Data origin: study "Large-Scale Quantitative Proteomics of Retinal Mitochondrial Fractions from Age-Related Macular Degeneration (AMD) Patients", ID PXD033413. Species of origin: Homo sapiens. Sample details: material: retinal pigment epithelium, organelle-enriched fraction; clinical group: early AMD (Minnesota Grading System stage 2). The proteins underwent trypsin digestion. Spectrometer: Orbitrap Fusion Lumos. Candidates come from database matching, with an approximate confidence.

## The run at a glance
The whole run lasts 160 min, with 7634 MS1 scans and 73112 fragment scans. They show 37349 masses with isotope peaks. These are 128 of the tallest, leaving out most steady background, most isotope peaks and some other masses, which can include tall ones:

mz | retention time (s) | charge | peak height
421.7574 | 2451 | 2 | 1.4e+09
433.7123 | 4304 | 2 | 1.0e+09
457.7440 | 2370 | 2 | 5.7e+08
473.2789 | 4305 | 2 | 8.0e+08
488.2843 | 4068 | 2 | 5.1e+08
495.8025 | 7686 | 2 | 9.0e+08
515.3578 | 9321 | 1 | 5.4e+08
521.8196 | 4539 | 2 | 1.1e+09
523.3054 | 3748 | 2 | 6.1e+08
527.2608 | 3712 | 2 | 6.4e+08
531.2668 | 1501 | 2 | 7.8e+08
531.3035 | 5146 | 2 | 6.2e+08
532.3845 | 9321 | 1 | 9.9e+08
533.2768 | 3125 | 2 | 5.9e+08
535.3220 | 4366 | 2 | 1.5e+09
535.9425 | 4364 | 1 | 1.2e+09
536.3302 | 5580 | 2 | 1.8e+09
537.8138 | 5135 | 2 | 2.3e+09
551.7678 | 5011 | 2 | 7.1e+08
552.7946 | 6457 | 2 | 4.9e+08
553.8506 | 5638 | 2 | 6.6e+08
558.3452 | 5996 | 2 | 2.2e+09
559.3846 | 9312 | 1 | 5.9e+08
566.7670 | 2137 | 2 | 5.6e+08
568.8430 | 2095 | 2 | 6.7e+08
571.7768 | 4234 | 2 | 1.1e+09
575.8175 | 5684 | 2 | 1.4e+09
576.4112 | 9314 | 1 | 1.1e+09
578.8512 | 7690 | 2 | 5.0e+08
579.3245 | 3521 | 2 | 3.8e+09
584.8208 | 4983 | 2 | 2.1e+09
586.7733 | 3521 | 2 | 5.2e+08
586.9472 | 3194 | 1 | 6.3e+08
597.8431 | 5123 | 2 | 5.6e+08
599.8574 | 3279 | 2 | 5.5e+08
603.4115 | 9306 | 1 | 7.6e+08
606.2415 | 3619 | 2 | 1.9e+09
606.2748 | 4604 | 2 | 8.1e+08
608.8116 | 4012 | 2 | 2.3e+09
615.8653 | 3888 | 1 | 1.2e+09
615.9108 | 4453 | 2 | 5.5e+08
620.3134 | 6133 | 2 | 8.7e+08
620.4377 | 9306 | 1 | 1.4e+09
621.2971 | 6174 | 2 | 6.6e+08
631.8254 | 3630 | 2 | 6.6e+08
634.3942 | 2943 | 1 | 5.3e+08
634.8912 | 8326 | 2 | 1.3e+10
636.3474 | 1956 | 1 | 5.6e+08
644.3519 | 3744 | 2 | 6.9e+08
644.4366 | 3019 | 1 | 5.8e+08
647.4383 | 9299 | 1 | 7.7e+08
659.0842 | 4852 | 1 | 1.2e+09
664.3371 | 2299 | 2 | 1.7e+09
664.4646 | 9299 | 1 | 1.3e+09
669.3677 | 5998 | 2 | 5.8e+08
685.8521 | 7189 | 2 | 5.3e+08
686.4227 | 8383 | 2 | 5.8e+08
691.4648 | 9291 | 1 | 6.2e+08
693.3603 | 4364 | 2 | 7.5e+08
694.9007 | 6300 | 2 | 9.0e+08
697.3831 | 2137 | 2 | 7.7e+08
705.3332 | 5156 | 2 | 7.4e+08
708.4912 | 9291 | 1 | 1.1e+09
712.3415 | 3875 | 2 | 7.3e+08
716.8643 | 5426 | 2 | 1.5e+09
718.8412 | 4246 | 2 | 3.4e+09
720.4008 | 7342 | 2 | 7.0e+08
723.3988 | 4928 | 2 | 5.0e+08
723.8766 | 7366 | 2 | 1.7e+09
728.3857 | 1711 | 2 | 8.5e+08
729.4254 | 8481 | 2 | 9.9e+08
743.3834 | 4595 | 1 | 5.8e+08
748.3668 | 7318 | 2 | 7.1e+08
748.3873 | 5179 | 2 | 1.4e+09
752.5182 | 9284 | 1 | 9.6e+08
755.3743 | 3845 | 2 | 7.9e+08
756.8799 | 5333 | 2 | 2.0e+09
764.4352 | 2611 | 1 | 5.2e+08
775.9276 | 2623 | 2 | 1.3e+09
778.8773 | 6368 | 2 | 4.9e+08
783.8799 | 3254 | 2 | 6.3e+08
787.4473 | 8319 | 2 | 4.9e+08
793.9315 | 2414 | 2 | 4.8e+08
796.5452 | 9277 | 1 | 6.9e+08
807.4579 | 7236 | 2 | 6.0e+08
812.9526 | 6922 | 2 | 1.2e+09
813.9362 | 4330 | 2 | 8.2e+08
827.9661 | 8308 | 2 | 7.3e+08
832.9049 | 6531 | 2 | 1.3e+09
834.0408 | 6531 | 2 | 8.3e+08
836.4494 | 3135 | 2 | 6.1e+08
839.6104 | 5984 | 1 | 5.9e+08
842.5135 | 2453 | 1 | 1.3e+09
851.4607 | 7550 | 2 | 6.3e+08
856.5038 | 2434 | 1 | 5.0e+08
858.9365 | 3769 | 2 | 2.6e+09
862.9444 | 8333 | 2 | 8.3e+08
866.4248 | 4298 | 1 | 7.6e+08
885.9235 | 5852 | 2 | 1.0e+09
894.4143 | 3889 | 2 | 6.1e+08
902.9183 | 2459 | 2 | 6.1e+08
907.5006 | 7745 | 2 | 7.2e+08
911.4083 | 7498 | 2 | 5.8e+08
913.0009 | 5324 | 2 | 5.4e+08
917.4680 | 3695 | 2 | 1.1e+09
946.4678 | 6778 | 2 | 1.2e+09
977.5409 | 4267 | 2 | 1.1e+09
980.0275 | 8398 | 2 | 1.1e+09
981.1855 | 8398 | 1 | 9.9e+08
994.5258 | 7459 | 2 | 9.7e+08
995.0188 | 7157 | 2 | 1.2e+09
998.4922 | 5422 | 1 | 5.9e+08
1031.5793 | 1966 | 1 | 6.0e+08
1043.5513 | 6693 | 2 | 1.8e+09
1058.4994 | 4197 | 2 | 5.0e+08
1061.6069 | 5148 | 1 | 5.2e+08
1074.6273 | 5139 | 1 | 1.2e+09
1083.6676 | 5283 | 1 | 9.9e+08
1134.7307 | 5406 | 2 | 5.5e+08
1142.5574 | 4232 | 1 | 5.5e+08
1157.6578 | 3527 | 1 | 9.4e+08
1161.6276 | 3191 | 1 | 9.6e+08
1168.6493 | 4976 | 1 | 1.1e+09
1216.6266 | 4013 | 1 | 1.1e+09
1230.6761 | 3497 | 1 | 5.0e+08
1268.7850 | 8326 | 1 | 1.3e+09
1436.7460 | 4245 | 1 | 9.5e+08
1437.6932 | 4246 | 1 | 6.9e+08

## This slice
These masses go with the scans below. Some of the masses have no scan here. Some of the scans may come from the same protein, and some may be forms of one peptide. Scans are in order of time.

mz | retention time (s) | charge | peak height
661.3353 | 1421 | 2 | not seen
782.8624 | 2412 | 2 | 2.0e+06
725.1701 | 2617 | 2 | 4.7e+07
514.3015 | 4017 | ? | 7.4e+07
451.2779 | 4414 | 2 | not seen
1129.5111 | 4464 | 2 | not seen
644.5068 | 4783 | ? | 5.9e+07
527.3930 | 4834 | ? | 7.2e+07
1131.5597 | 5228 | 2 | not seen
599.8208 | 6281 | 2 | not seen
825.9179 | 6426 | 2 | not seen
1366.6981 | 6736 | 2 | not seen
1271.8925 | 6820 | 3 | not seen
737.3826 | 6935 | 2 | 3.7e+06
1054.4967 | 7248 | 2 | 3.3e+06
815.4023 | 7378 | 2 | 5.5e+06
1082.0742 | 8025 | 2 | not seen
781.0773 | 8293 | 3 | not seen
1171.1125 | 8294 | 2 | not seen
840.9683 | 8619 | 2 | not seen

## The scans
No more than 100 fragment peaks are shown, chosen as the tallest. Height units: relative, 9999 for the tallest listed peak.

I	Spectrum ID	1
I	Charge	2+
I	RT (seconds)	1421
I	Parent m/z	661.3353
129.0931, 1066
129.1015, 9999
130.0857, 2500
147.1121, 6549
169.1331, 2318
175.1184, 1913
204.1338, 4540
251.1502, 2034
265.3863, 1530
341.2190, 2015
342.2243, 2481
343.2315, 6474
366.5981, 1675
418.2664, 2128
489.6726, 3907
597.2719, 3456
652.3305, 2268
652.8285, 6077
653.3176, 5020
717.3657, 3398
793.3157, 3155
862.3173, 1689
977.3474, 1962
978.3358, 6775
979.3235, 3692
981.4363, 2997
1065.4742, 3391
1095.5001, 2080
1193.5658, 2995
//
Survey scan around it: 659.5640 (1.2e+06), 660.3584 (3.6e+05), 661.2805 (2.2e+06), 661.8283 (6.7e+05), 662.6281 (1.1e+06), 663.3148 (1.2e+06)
Labelled peaks: 147.11 y1 | 204.13 y2 | 418.27 y4 | 1065.47 y9 | 1193.57 y10 | 129.10 y1-H2O | 130.09 y1-NH3 | 652.33 precursor-H2O++ | 652.83 precursor-NH3++
Possible sequences: {"KKEEEMETLGK": "99%"}

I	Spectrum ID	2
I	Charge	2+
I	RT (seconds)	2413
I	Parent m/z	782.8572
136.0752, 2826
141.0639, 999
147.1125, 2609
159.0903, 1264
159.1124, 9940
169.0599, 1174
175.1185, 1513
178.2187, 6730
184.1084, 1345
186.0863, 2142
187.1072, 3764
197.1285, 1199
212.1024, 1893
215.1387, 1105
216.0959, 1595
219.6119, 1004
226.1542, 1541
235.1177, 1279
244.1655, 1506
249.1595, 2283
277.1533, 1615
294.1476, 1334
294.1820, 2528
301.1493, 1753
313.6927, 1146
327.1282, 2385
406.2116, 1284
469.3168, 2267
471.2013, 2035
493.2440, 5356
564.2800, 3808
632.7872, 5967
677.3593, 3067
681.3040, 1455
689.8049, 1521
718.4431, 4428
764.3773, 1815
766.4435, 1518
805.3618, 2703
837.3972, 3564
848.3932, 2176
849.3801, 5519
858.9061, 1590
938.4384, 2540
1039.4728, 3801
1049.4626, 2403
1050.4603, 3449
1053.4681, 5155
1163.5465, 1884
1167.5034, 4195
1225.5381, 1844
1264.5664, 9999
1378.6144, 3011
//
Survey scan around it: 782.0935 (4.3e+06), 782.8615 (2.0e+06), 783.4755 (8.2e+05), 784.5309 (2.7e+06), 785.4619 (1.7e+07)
Labelled peaks: 147.11 y1 | 406.21 y3 | 493.24 y4 | 564.28 y5 | 677.36 y6 | 837.40 y7 | 938.44 y8 | 1053.47 y9 | 1167.50 y10 | 1264.57 y11 | 632.79 y11++ | 1378.61 y12 | 689.80 y12++ | 187.11 b2 | 301.15 b3 | 681.30 y12-NH3++ | 159.11 a2 | 184.11 internal-NP-CO | 212.10 internal-NP | 327.13 internal-PND
Possible sequences: {"SVNPNDTC(+57.02)LASC(+57.02)VK": "99%"}

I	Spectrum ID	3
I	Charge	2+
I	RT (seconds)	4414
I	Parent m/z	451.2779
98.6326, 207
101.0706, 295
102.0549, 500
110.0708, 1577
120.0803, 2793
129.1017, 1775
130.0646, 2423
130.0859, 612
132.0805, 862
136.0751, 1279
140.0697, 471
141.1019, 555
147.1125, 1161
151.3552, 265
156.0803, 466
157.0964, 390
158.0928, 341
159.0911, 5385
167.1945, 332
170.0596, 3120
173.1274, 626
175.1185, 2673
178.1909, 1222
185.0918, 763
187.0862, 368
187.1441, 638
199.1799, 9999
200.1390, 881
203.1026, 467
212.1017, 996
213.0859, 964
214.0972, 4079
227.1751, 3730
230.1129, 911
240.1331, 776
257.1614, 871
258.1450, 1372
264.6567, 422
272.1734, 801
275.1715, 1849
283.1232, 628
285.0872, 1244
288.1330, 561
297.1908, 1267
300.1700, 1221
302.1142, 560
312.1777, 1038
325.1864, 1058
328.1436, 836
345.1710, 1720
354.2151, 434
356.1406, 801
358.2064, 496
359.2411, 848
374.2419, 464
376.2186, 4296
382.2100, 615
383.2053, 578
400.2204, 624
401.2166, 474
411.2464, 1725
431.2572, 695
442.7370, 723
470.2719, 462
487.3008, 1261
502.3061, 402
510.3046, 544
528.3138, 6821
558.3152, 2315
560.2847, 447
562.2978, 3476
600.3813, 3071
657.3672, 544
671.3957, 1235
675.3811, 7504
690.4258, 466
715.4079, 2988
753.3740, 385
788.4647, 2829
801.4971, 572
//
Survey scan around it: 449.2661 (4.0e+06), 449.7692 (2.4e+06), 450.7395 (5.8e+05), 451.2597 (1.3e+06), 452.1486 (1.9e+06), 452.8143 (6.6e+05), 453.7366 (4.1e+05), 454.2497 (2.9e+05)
Labelled peaks: 147.11 y1 | 275.17 y2 | 376.22 y3 | 562.30 y4 | 675.38 y5 | 788.46 y6 | 227.18 b2 | 129.10 y1-H2O | 130.09 y1-NH3 | 257.16 y2-H2O | 258.15 y2-NH3 | 358.21 y3-H2O | 657.37 y5-H2O | 199.18 a2 | 383.21 internal-LWT-H2O | 401.22 internal-LWT | 101.07 imm Q | 159.09 imm W
Possible sequences: {"LLLWTQK": "99%"}

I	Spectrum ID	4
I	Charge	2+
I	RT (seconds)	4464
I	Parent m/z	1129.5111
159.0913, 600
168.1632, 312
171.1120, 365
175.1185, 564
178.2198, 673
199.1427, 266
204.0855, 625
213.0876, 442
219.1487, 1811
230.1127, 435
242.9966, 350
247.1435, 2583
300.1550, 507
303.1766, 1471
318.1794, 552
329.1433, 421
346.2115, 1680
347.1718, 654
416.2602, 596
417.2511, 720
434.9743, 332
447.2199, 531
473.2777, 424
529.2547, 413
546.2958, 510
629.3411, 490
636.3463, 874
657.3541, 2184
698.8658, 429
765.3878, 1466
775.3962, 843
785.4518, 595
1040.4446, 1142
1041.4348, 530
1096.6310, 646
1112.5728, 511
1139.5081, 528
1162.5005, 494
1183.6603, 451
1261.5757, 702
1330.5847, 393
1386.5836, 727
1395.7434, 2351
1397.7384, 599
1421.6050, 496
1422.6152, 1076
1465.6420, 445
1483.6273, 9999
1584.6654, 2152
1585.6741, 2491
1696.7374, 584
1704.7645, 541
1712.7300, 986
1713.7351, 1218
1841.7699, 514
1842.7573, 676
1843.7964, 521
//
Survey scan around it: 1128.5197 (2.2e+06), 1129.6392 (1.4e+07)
Labelled peaks: 175.12 y1 | 303.18 y3 | 416.26 y4 | 636.35 y6 | 765.39 y7 | 1040.44 y9 | 1139.51 y10 | 1386.58 y12 | 1483.63 y13 | 1584.67 y14 | 1712.73 y15 | 1841.77 y16 | 247.14 b2 | 346.21 b3 | 417.25 b4 | 546.30 b5 | 775.40 b7 | 1842.76 b16 | 219.15 a2 | 171.11 internal-VA | 199.14 internal-VV | 230.11 internal-QT | 300.16 internal-VAE | 329.14 internal-AEQ | 1585.67 y14 M+1 | 1713.74 y15 M+1
Possible sequences: {"FVVAEQTPSC(+57.02)VC(+57.02)DEGYIGAR": "99%"}
Probably mixed in: AFQYVETHGEVC(+57.02)PANWTPDSPTIKPSPAASK (3+), giving 347.17 b3 | 657.35 y7 | 785.45 y8 | 1096.63 y11 | 1183.66 y12 | 1261.58 b11 | 1395.74 y14 | 1421.61 b12

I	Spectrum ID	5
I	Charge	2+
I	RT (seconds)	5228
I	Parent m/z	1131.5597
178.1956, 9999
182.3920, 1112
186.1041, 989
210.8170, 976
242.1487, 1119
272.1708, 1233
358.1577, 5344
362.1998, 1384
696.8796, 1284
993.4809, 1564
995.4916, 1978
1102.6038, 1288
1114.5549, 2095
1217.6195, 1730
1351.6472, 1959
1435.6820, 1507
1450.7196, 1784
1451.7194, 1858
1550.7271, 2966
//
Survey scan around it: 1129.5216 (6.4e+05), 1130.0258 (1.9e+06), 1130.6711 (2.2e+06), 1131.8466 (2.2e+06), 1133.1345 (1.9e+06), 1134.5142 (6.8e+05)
Labelled peaks: 362.20 y3 | 1102.60 y9 | 1217.62 y10 | 1435.68 y12 | 1550.73 y13 | 358.16 b3
Possible sequences: {"LEDLLQDSMDEKEQLIQSK": "90%"}

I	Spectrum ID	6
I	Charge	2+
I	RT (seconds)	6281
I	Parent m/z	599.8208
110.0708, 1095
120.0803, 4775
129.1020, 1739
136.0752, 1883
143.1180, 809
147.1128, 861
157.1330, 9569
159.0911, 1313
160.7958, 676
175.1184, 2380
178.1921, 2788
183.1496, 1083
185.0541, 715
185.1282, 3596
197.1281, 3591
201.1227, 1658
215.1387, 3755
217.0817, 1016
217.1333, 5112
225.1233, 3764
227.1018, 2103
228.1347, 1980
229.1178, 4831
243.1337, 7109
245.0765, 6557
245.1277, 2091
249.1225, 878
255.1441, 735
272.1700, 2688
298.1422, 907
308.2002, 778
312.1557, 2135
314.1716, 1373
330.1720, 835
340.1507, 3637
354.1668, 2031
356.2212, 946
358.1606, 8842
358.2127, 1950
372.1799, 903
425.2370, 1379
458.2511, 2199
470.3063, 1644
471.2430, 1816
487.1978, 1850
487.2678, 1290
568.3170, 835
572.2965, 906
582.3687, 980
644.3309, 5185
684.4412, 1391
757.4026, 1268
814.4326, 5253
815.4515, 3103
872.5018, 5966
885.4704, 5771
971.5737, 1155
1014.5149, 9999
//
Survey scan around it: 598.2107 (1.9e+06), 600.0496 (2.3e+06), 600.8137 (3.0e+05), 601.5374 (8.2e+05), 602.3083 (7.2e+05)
Labelled peaks: 175.12 y1 | 272.17 y2 | 458.25 y3 | 644.33 y4 | 757.40 y5 | 814.43 y6 | 885.47 y7 | 1014.51 y8 | 185.13 b2 | 314.17 b3 | 255.14 y2-NH3 | 157.13 a2 | 159.09 imm W
Possible sequences: {"AIEAGIWWPR": "99%"}

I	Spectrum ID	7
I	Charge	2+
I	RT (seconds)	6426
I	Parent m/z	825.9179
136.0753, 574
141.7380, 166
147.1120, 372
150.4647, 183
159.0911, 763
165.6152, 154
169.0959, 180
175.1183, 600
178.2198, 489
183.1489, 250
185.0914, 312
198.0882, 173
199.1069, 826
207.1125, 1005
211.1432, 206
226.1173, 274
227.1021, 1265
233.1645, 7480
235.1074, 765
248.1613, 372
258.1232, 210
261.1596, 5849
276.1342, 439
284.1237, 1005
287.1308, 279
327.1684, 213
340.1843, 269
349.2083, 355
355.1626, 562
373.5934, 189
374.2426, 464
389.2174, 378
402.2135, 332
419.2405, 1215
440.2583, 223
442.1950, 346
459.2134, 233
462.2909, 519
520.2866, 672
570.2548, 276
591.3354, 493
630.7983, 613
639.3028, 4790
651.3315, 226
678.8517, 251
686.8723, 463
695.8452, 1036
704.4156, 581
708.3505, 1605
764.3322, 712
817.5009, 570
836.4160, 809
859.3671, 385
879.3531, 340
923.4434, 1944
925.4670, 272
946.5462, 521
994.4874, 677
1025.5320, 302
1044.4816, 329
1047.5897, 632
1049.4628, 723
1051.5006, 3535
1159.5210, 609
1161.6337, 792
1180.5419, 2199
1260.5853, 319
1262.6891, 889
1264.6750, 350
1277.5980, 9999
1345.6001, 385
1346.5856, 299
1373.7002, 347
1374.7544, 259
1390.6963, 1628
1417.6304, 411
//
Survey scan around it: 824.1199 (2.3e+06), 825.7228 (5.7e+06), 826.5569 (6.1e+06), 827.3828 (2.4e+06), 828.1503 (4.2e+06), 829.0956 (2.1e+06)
Labelled peaks: 175.12 y1 | 419.24 y3 | 520.29 y4 | 651.33 y5 | 708.35 y6 | 836.42 y7 | 923.44 y8 | 994.49 y9 | 1051.50 y10 | 1180.54 y11 | 1277.60 y12 | 639.30 y12++ | 1390.70 y13 | 695.85 y13++ | 261.16 b2 | 374.24 b3 | 402.21 y3-NH3 | 1260.59 y12-NH3 | 630.80 y12-NH3++ | 925.47 b9-H2O | 233.16 a2 | 183.15 internal-LP-CO | 199.11 internal-TP | 211.14 internal-LP | 227.10 internal-PE | 284.12 internal-PEG | 355.16 internal-PEGA | 442.20 internal-PEGAS | 570.25 internal-PEGASQ
Possible sequences: {"FILPEGASQGMTPFR": "99%"}
Probably mixed in: LFQTNTELLELTTK (2+), giving 147.11 y1 | 248.16 y2 | 349.21 y3 | 389.22 b3 | 462.29 y4 | 591.34 y5 | 704.42 y6 | 817.50 y7 | 946.55 y8 | 1047.59 y9 | 1161.63 y10 | 1262.69 y11

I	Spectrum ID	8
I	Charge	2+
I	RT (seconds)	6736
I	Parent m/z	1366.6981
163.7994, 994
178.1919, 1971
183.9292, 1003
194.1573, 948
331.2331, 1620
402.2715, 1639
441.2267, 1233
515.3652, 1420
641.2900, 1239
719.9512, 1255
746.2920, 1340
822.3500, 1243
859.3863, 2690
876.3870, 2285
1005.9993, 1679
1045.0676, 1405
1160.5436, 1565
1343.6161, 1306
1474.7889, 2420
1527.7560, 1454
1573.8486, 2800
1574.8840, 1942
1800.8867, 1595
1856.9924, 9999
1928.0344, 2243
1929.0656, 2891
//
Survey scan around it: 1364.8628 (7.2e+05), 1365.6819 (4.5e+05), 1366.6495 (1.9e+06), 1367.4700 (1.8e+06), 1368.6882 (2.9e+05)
Labelled peaks: 331.23 y3 | 402.27 y4 | 515.37 y5 | 1474.79 y14 | 1573.85 y15 | 1856.99 y18 | 1928.03 y19 | 876.39 b8 | 859.39 b8-NH3
Possible sequences: {"LGNNC(+57.02)VFAPADVTSEKDVQTALALAK": "90%"}

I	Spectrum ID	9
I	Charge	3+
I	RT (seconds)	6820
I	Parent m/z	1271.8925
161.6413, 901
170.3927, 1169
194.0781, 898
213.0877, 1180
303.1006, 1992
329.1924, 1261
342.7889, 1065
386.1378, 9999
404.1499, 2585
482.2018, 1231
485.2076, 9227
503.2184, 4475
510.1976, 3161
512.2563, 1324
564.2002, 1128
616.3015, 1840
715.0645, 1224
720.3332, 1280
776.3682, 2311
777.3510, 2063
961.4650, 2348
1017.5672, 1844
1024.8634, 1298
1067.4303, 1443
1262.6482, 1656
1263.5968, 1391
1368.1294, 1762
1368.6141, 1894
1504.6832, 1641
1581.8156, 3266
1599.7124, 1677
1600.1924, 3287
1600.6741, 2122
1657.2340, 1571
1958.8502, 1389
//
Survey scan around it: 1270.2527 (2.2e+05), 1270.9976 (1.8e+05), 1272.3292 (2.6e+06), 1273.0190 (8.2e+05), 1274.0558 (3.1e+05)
Labelled peaks: 512.26 y4 | 776.37 y6 | 1368.13 y24++ | 1599.71 y29++ | 303.10 b2 | 404.15 b3 | 503.22 b4 | 616.30 b5 | 386.14 b3-H2O | 485.21 b4-H2O
Possible sequences: {"(+42.01)-METVISSDSSPAVENEHPQETPESNNSVYTSFMK": "60%", "something unlisted": "40%"}
Probably mixed in: EGDAHPLGALPVGTLINNVESEPGR (2+), giving 329.19 y3 | 510.20 b5 | 720.33 b7 | 777.35 b8

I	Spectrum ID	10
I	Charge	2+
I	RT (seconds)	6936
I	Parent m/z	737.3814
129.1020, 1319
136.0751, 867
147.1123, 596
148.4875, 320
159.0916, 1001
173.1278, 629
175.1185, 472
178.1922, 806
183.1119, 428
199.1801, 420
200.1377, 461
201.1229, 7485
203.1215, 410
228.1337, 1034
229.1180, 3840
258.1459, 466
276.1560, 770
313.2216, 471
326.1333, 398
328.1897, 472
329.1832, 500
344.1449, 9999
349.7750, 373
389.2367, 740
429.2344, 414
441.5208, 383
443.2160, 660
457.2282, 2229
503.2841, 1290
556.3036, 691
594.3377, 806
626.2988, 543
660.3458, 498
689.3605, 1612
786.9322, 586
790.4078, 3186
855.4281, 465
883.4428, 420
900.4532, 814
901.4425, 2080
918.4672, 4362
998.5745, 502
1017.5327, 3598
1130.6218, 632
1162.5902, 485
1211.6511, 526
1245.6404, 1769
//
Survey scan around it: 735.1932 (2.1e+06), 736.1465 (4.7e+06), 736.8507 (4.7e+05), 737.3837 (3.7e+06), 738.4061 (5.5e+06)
Labelled peaks: 147.11 y1 | 276.16 y2 | 389.24 y3 | 503.28 y4 | 689.36 y5 | 790.41 y6 | 918.47 y7 | 1017.53 y8 | 1130.62 y9 | 1245.64 y10 | 229.12 b2 | 344.14 b3 | 457.23 b4 | 556.30 b5 | 129.10 y1-H2O | 258.15 y2-H2O | 900.45 y7-H2O | 901.44 y7-NH3 | 326.13 b3-H2O | 201.12 a2 | 429.23 a4 | 200.14 internal-VQ-CO | 228.13 internal-VQ | 329.18 internal-VQT | 159.09 imm W
Possible sequences: {"DLDLVQTWNLEK": "99%"}

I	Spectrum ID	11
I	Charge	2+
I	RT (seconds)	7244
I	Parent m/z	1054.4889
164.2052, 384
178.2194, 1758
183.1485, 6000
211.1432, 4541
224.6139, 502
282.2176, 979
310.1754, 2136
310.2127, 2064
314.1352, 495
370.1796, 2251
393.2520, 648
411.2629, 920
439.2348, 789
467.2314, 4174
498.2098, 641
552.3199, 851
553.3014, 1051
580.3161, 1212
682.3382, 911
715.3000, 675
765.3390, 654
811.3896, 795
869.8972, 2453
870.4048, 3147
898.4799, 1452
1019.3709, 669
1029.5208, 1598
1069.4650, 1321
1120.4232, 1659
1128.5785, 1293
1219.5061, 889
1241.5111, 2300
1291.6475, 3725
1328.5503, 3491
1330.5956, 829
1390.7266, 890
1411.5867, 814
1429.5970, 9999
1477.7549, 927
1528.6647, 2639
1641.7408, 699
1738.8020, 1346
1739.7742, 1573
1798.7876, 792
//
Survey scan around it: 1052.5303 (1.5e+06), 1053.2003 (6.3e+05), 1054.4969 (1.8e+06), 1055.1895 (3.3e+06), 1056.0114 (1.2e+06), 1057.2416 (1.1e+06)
Labelled peaks: 310.18 y2 | 553.30 y4 | 682.34 y5 | 811.39 y6 | 1069.47 y8 | 1241.51 y10 | 1328.55 y11 | 1429.60 y12 | 715.30 y12++ | 1528.66 y13 | 1641.74 y14 | 1738.80 y15 | 869.90 y15++ | 370.18 b3 | 467.23 b4 | 580.32 b5 | 1798.79 b16 | 1411.59 y12-H2O | 439.23 a4 | 552.32 a5 | 183.15 internal-LP-CO | 211.14 internal-LP | 310.21 internal-PLV | 870.40 y15++ M+1
Possible sequences: {"C(+39.99)ILPLVTSGDEEEEKDYK": "70%", "something unlisted": "30%"}

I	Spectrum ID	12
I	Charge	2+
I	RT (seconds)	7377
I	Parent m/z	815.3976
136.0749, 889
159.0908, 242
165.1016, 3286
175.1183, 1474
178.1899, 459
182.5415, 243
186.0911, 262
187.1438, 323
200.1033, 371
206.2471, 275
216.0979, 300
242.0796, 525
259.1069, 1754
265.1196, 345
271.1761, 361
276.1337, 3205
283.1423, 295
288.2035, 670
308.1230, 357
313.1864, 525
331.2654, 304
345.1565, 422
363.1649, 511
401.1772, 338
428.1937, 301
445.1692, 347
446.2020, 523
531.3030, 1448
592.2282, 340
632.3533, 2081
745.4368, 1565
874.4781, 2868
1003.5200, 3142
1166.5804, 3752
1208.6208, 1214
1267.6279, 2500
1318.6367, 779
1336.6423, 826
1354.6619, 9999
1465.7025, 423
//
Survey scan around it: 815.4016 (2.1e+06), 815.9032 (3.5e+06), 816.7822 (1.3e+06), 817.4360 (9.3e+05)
Labelled peaks: 175.12 y1 | 288.20 y2 | 531.30 y4 | 632.35 y5 | 745.44 y6 | 874.48 y7 | 1003.52 y8 | 1166.58 y9 | 1267.63 y10 | 1354.66 y11 | 276.13 b2 | 363.16 b3 | 271.18 y2-NH3 | 1336.64 y11-H2O | 1465.70 y12-NH3 | 259.11 b2-NH3 | 345.16 b3-H2O | 446.20 b4-H2O | 216.10 internal-QS | 265.12 internal-TY | 136.07 imm Y | 159.09 imm W
Possible sequences: {"FQSTYEELTGWLR": "99%"}

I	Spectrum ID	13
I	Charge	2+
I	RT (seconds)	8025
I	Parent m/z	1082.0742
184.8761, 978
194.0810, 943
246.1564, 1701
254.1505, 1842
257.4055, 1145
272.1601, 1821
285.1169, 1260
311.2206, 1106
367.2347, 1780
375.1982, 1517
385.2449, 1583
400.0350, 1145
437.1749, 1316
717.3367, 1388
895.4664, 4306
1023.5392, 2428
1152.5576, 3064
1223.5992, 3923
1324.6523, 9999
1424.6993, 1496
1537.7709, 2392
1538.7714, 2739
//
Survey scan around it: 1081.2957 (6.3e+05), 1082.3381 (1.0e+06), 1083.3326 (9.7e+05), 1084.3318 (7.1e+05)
Labelled peaks: 246.16 y2 | 375.20 y3 | 895.47 y7 | 1152.56 y9 | 1223.60 y10 | 1324.65 y11 | 1537.77 y13 | 272.16 b3 | 385.24 b4 | 254.15 b3-H2O | 367.23 b4-H2O | 1538.77 y13 M+1
Possible sequences: {"ALSILQNVTAEQPYFIEAR": "99%"}

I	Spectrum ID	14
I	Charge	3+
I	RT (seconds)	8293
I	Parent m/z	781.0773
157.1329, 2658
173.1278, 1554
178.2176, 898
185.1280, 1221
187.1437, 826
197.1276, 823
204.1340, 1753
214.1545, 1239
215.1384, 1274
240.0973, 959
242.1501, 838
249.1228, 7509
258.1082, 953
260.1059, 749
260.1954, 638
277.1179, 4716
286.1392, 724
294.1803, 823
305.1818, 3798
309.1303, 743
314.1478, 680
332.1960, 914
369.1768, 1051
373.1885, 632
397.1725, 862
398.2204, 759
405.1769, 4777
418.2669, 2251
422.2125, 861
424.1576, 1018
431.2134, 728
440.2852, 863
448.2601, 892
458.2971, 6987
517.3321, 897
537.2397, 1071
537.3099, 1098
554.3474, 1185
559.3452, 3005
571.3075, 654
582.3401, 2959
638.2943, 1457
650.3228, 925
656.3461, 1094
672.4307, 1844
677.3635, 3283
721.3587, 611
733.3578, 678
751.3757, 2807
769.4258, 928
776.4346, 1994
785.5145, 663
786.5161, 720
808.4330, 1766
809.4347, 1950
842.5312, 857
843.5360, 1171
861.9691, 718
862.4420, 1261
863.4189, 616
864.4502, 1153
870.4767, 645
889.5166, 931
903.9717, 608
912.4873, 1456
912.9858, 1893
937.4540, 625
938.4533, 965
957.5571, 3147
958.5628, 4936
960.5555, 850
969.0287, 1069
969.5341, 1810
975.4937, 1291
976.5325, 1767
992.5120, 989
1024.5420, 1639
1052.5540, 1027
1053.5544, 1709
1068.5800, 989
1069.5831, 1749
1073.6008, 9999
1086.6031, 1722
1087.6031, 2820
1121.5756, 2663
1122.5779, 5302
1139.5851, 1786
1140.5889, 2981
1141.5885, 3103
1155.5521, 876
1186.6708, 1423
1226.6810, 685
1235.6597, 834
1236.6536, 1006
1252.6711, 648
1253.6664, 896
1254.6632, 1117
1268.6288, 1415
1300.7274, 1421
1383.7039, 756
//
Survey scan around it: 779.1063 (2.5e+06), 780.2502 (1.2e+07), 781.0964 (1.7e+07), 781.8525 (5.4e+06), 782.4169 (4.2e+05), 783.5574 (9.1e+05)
Labelled peaks: 204.13 y2 | 305.18 y3 | 418.27 y4 | 517.33 y5 | 677.36 y6 | 776.43 y7 | 889.52 y8 | 1073.60 y10 | 537.31 y10++ | 1300.73 y12 | 861.97 y16++ | 912.49 y17++ | 969.03 y18++ | 277.12 b2 | 405.18 b3 | 1155.55 b10 | 1268.63 b11 | 903.97 y17-NH3++ | 1024.54 y19-NH3++ | 249.12 a2 | 286.14 internal-LDG | 309.13 internal-GHN | 373.19 internal-LVC(+57.02) | 422.21 internal-GHNL | 424.16 internal-DGHN | 656.35 internal-PSLVC(+57.02)V | 912.99 y17++ M+1 | 969.53 y18++ M+1
Possible sequences: {"FEQLTLDGHNLPSLVC(+57.02)VITGK": "99%"}
Probably mixed in: AIFLHPEPFSIENGLLTPTLK (3+), giving 185.13 b2 | 260.20 y2 | 332.20 b3 | 458.30 y4 | 559.35 y5 | 582.34 b5 | 672.43 y6 | 785.51 y7 | 808.43 b7 | 842.53 y8 | 1052.55 b9 | 1139.59 b10 | 1252.67 b11

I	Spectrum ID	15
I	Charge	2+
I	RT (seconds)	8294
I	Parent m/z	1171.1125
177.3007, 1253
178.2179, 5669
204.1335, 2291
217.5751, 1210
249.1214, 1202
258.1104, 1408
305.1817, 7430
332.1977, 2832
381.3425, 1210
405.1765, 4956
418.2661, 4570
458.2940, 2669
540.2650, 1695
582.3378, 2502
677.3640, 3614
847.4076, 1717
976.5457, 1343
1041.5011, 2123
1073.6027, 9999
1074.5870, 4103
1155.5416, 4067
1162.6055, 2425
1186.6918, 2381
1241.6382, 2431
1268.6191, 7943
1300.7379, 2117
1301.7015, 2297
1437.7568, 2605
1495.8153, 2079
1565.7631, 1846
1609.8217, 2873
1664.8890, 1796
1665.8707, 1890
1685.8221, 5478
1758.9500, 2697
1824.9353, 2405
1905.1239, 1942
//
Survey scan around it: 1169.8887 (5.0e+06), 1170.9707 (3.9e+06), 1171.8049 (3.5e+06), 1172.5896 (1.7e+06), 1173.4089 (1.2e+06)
The same neutral mass as scan 14, in a different charge state and at about the same time. Shared peaks include that scan's b10, b11, y2, y3, y4, y6, y10 and y12.
Labelled peaks: 204.13 y2 | 305.18 y3 | 418.27 y4 | 677.36 y6 | 976.55 y9 | 1073.60 y10 | 1186.69 y11 | 1300.74 y12 | 1609.82 y15 | 405.18 b3 | 847.41 b7 | 1041.50 b9 | 1155.54 b10 | 1268.62 b11 | 1664.89 b15 | 249.12 a2 | 1162.61 precursor-NH3++ | 258.11 internal-EQ
Possible sequences: {"FEQLTLDGHNLPSLVC(+57.02)VITGK": "99%"}

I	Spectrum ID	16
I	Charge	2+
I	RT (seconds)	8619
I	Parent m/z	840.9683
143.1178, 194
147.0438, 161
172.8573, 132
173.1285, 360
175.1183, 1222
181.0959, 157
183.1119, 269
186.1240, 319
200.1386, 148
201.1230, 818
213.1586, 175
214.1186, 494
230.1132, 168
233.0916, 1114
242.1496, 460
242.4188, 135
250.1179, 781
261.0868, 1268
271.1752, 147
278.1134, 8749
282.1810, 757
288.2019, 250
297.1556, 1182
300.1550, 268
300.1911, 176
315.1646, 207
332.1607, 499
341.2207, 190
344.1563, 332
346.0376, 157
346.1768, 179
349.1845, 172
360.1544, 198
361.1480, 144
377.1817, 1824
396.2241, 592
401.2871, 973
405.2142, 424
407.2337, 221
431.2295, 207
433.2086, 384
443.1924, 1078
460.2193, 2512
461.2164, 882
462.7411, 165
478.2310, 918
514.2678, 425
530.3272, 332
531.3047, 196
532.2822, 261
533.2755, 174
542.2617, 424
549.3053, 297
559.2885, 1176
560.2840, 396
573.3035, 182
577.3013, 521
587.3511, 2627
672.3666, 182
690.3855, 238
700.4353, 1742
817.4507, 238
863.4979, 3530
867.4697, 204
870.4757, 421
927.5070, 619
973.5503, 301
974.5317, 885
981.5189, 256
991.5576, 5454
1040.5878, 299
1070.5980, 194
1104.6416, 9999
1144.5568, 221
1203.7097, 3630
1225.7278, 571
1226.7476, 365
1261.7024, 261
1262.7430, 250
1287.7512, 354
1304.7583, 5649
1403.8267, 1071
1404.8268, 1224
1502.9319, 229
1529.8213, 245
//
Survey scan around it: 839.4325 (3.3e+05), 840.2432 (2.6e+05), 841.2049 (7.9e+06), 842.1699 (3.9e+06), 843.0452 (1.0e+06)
Labelled peaks: 175.12 y1 | 288.20 y2 | 401.29 y3 | 530.33 y4 | 587.35 y5 | 700.44 y6 | 863.50 y7 | 991.56 y8 | 1104.64 y9 | 1203.71 y10 | 1304.76 y11 | 1403.83 y12 | 278.11 b2 | 377.18 b3 | 478.23 b4 | 577.30 b5 | 690.39 b6 | 271.18 y2-NH3 | 973.55 y8-H2O | 974.53 y8-NH3 | 261.09 b2-NH3 | 360.15 b3-NH3 | 460.22 b4-H2O | 559.29 b5-H2O | 672.37 b6-H2O | 250.12 a2 | 349.18 a3 | 549.31 a5 | 173.13 internal-VT-CO | 183.11 internal-VT-H2O | 186.12 internal-NV-CO | 201.12 internal-VT | 213.16 internal-VI | 214.12 internal-NV | 242.15 internal-IQ | 282.18 internal-VTV-H2O | 297.16 internal-NVT-H2O | 300.16 internal-IGE | 300.19 internal-VTV | 315.16 internal-NVT | 341.22 internal-VIQ | 405.21 internal-IQY | 1404.83 y12 M+1
Possible sequences: {"YNVTVIQYIGELLR": "99%"}

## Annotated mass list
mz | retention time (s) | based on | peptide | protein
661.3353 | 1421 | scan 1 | KKEEEMETLGK | BTC
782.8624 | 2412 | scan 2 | SVNPNDTC(+57.02)LASC(+57.02)VK | TSPAN13
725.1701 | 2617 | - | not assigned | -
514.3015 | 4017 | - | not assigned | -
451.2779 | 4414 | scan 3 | LLLWTQK | MACF1
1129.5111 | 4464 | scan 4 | FVVAEQTPSC(+57.02)VC(+57.02)DEGYIGAR | BTC
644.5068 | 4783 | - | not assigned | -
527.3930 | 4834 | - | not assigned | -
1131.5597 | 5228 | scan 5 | LEDLLQDSMDEKEQLIQSK | MACF1
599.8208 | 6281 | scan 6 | AIEAGIWWPR | CELSR2
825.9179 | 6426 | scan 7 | FILPEGASQGMTPFR | MACF1
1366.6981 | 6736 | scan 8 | LGNNC(+57.02)VFAPADVTSEKDVQTALALAK | HSD17B10
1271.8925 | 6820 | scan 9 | (+42.01)-METVISSDSSPAVENEHPQETPESNNSVYTSFMK (uncertain) | PRKAG1, if the peptide is right
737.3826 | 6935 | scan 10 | DLDLVQTWNLEK | MACF1
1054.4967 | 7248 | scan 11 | C(+39.99)ILPLVTSGDEEEEKDYK (uncertain) | ERLEC1, if the peptide is right
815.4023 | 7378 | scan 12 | FQSTYEELTGWLR | MACF1
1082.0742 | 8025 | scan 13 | ALSILQNVTAEQPYFIEAR | TTC21B
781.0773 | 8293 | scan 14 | FEQLTLDGHNLPSLVC(+57.02)VITGK | ALG1
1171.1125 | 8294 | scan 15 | FEQLTLDGHNLPSLVC(+57.02)VITGK | ALG1
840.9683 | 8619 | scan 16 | YNVTVIQYIGELLR | SLC27A2

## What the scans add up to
- Scans 1 and 4: 2 peptides of Probetacellulin (BTC, P35070). These scans cover residues 84-103 and 153-163 of its 178 residues.
- Scans 3, 5, 7, 10 and 12: 5 peptides of Microtubule-actin cross-linking factor 1, isoforms 1/2/3/4/5 (MACF1, Q9UPN3). These scans cover residues 200-206, 824-842, 966-977, 5567-5579 and 7202-7216 of its 7388 residues.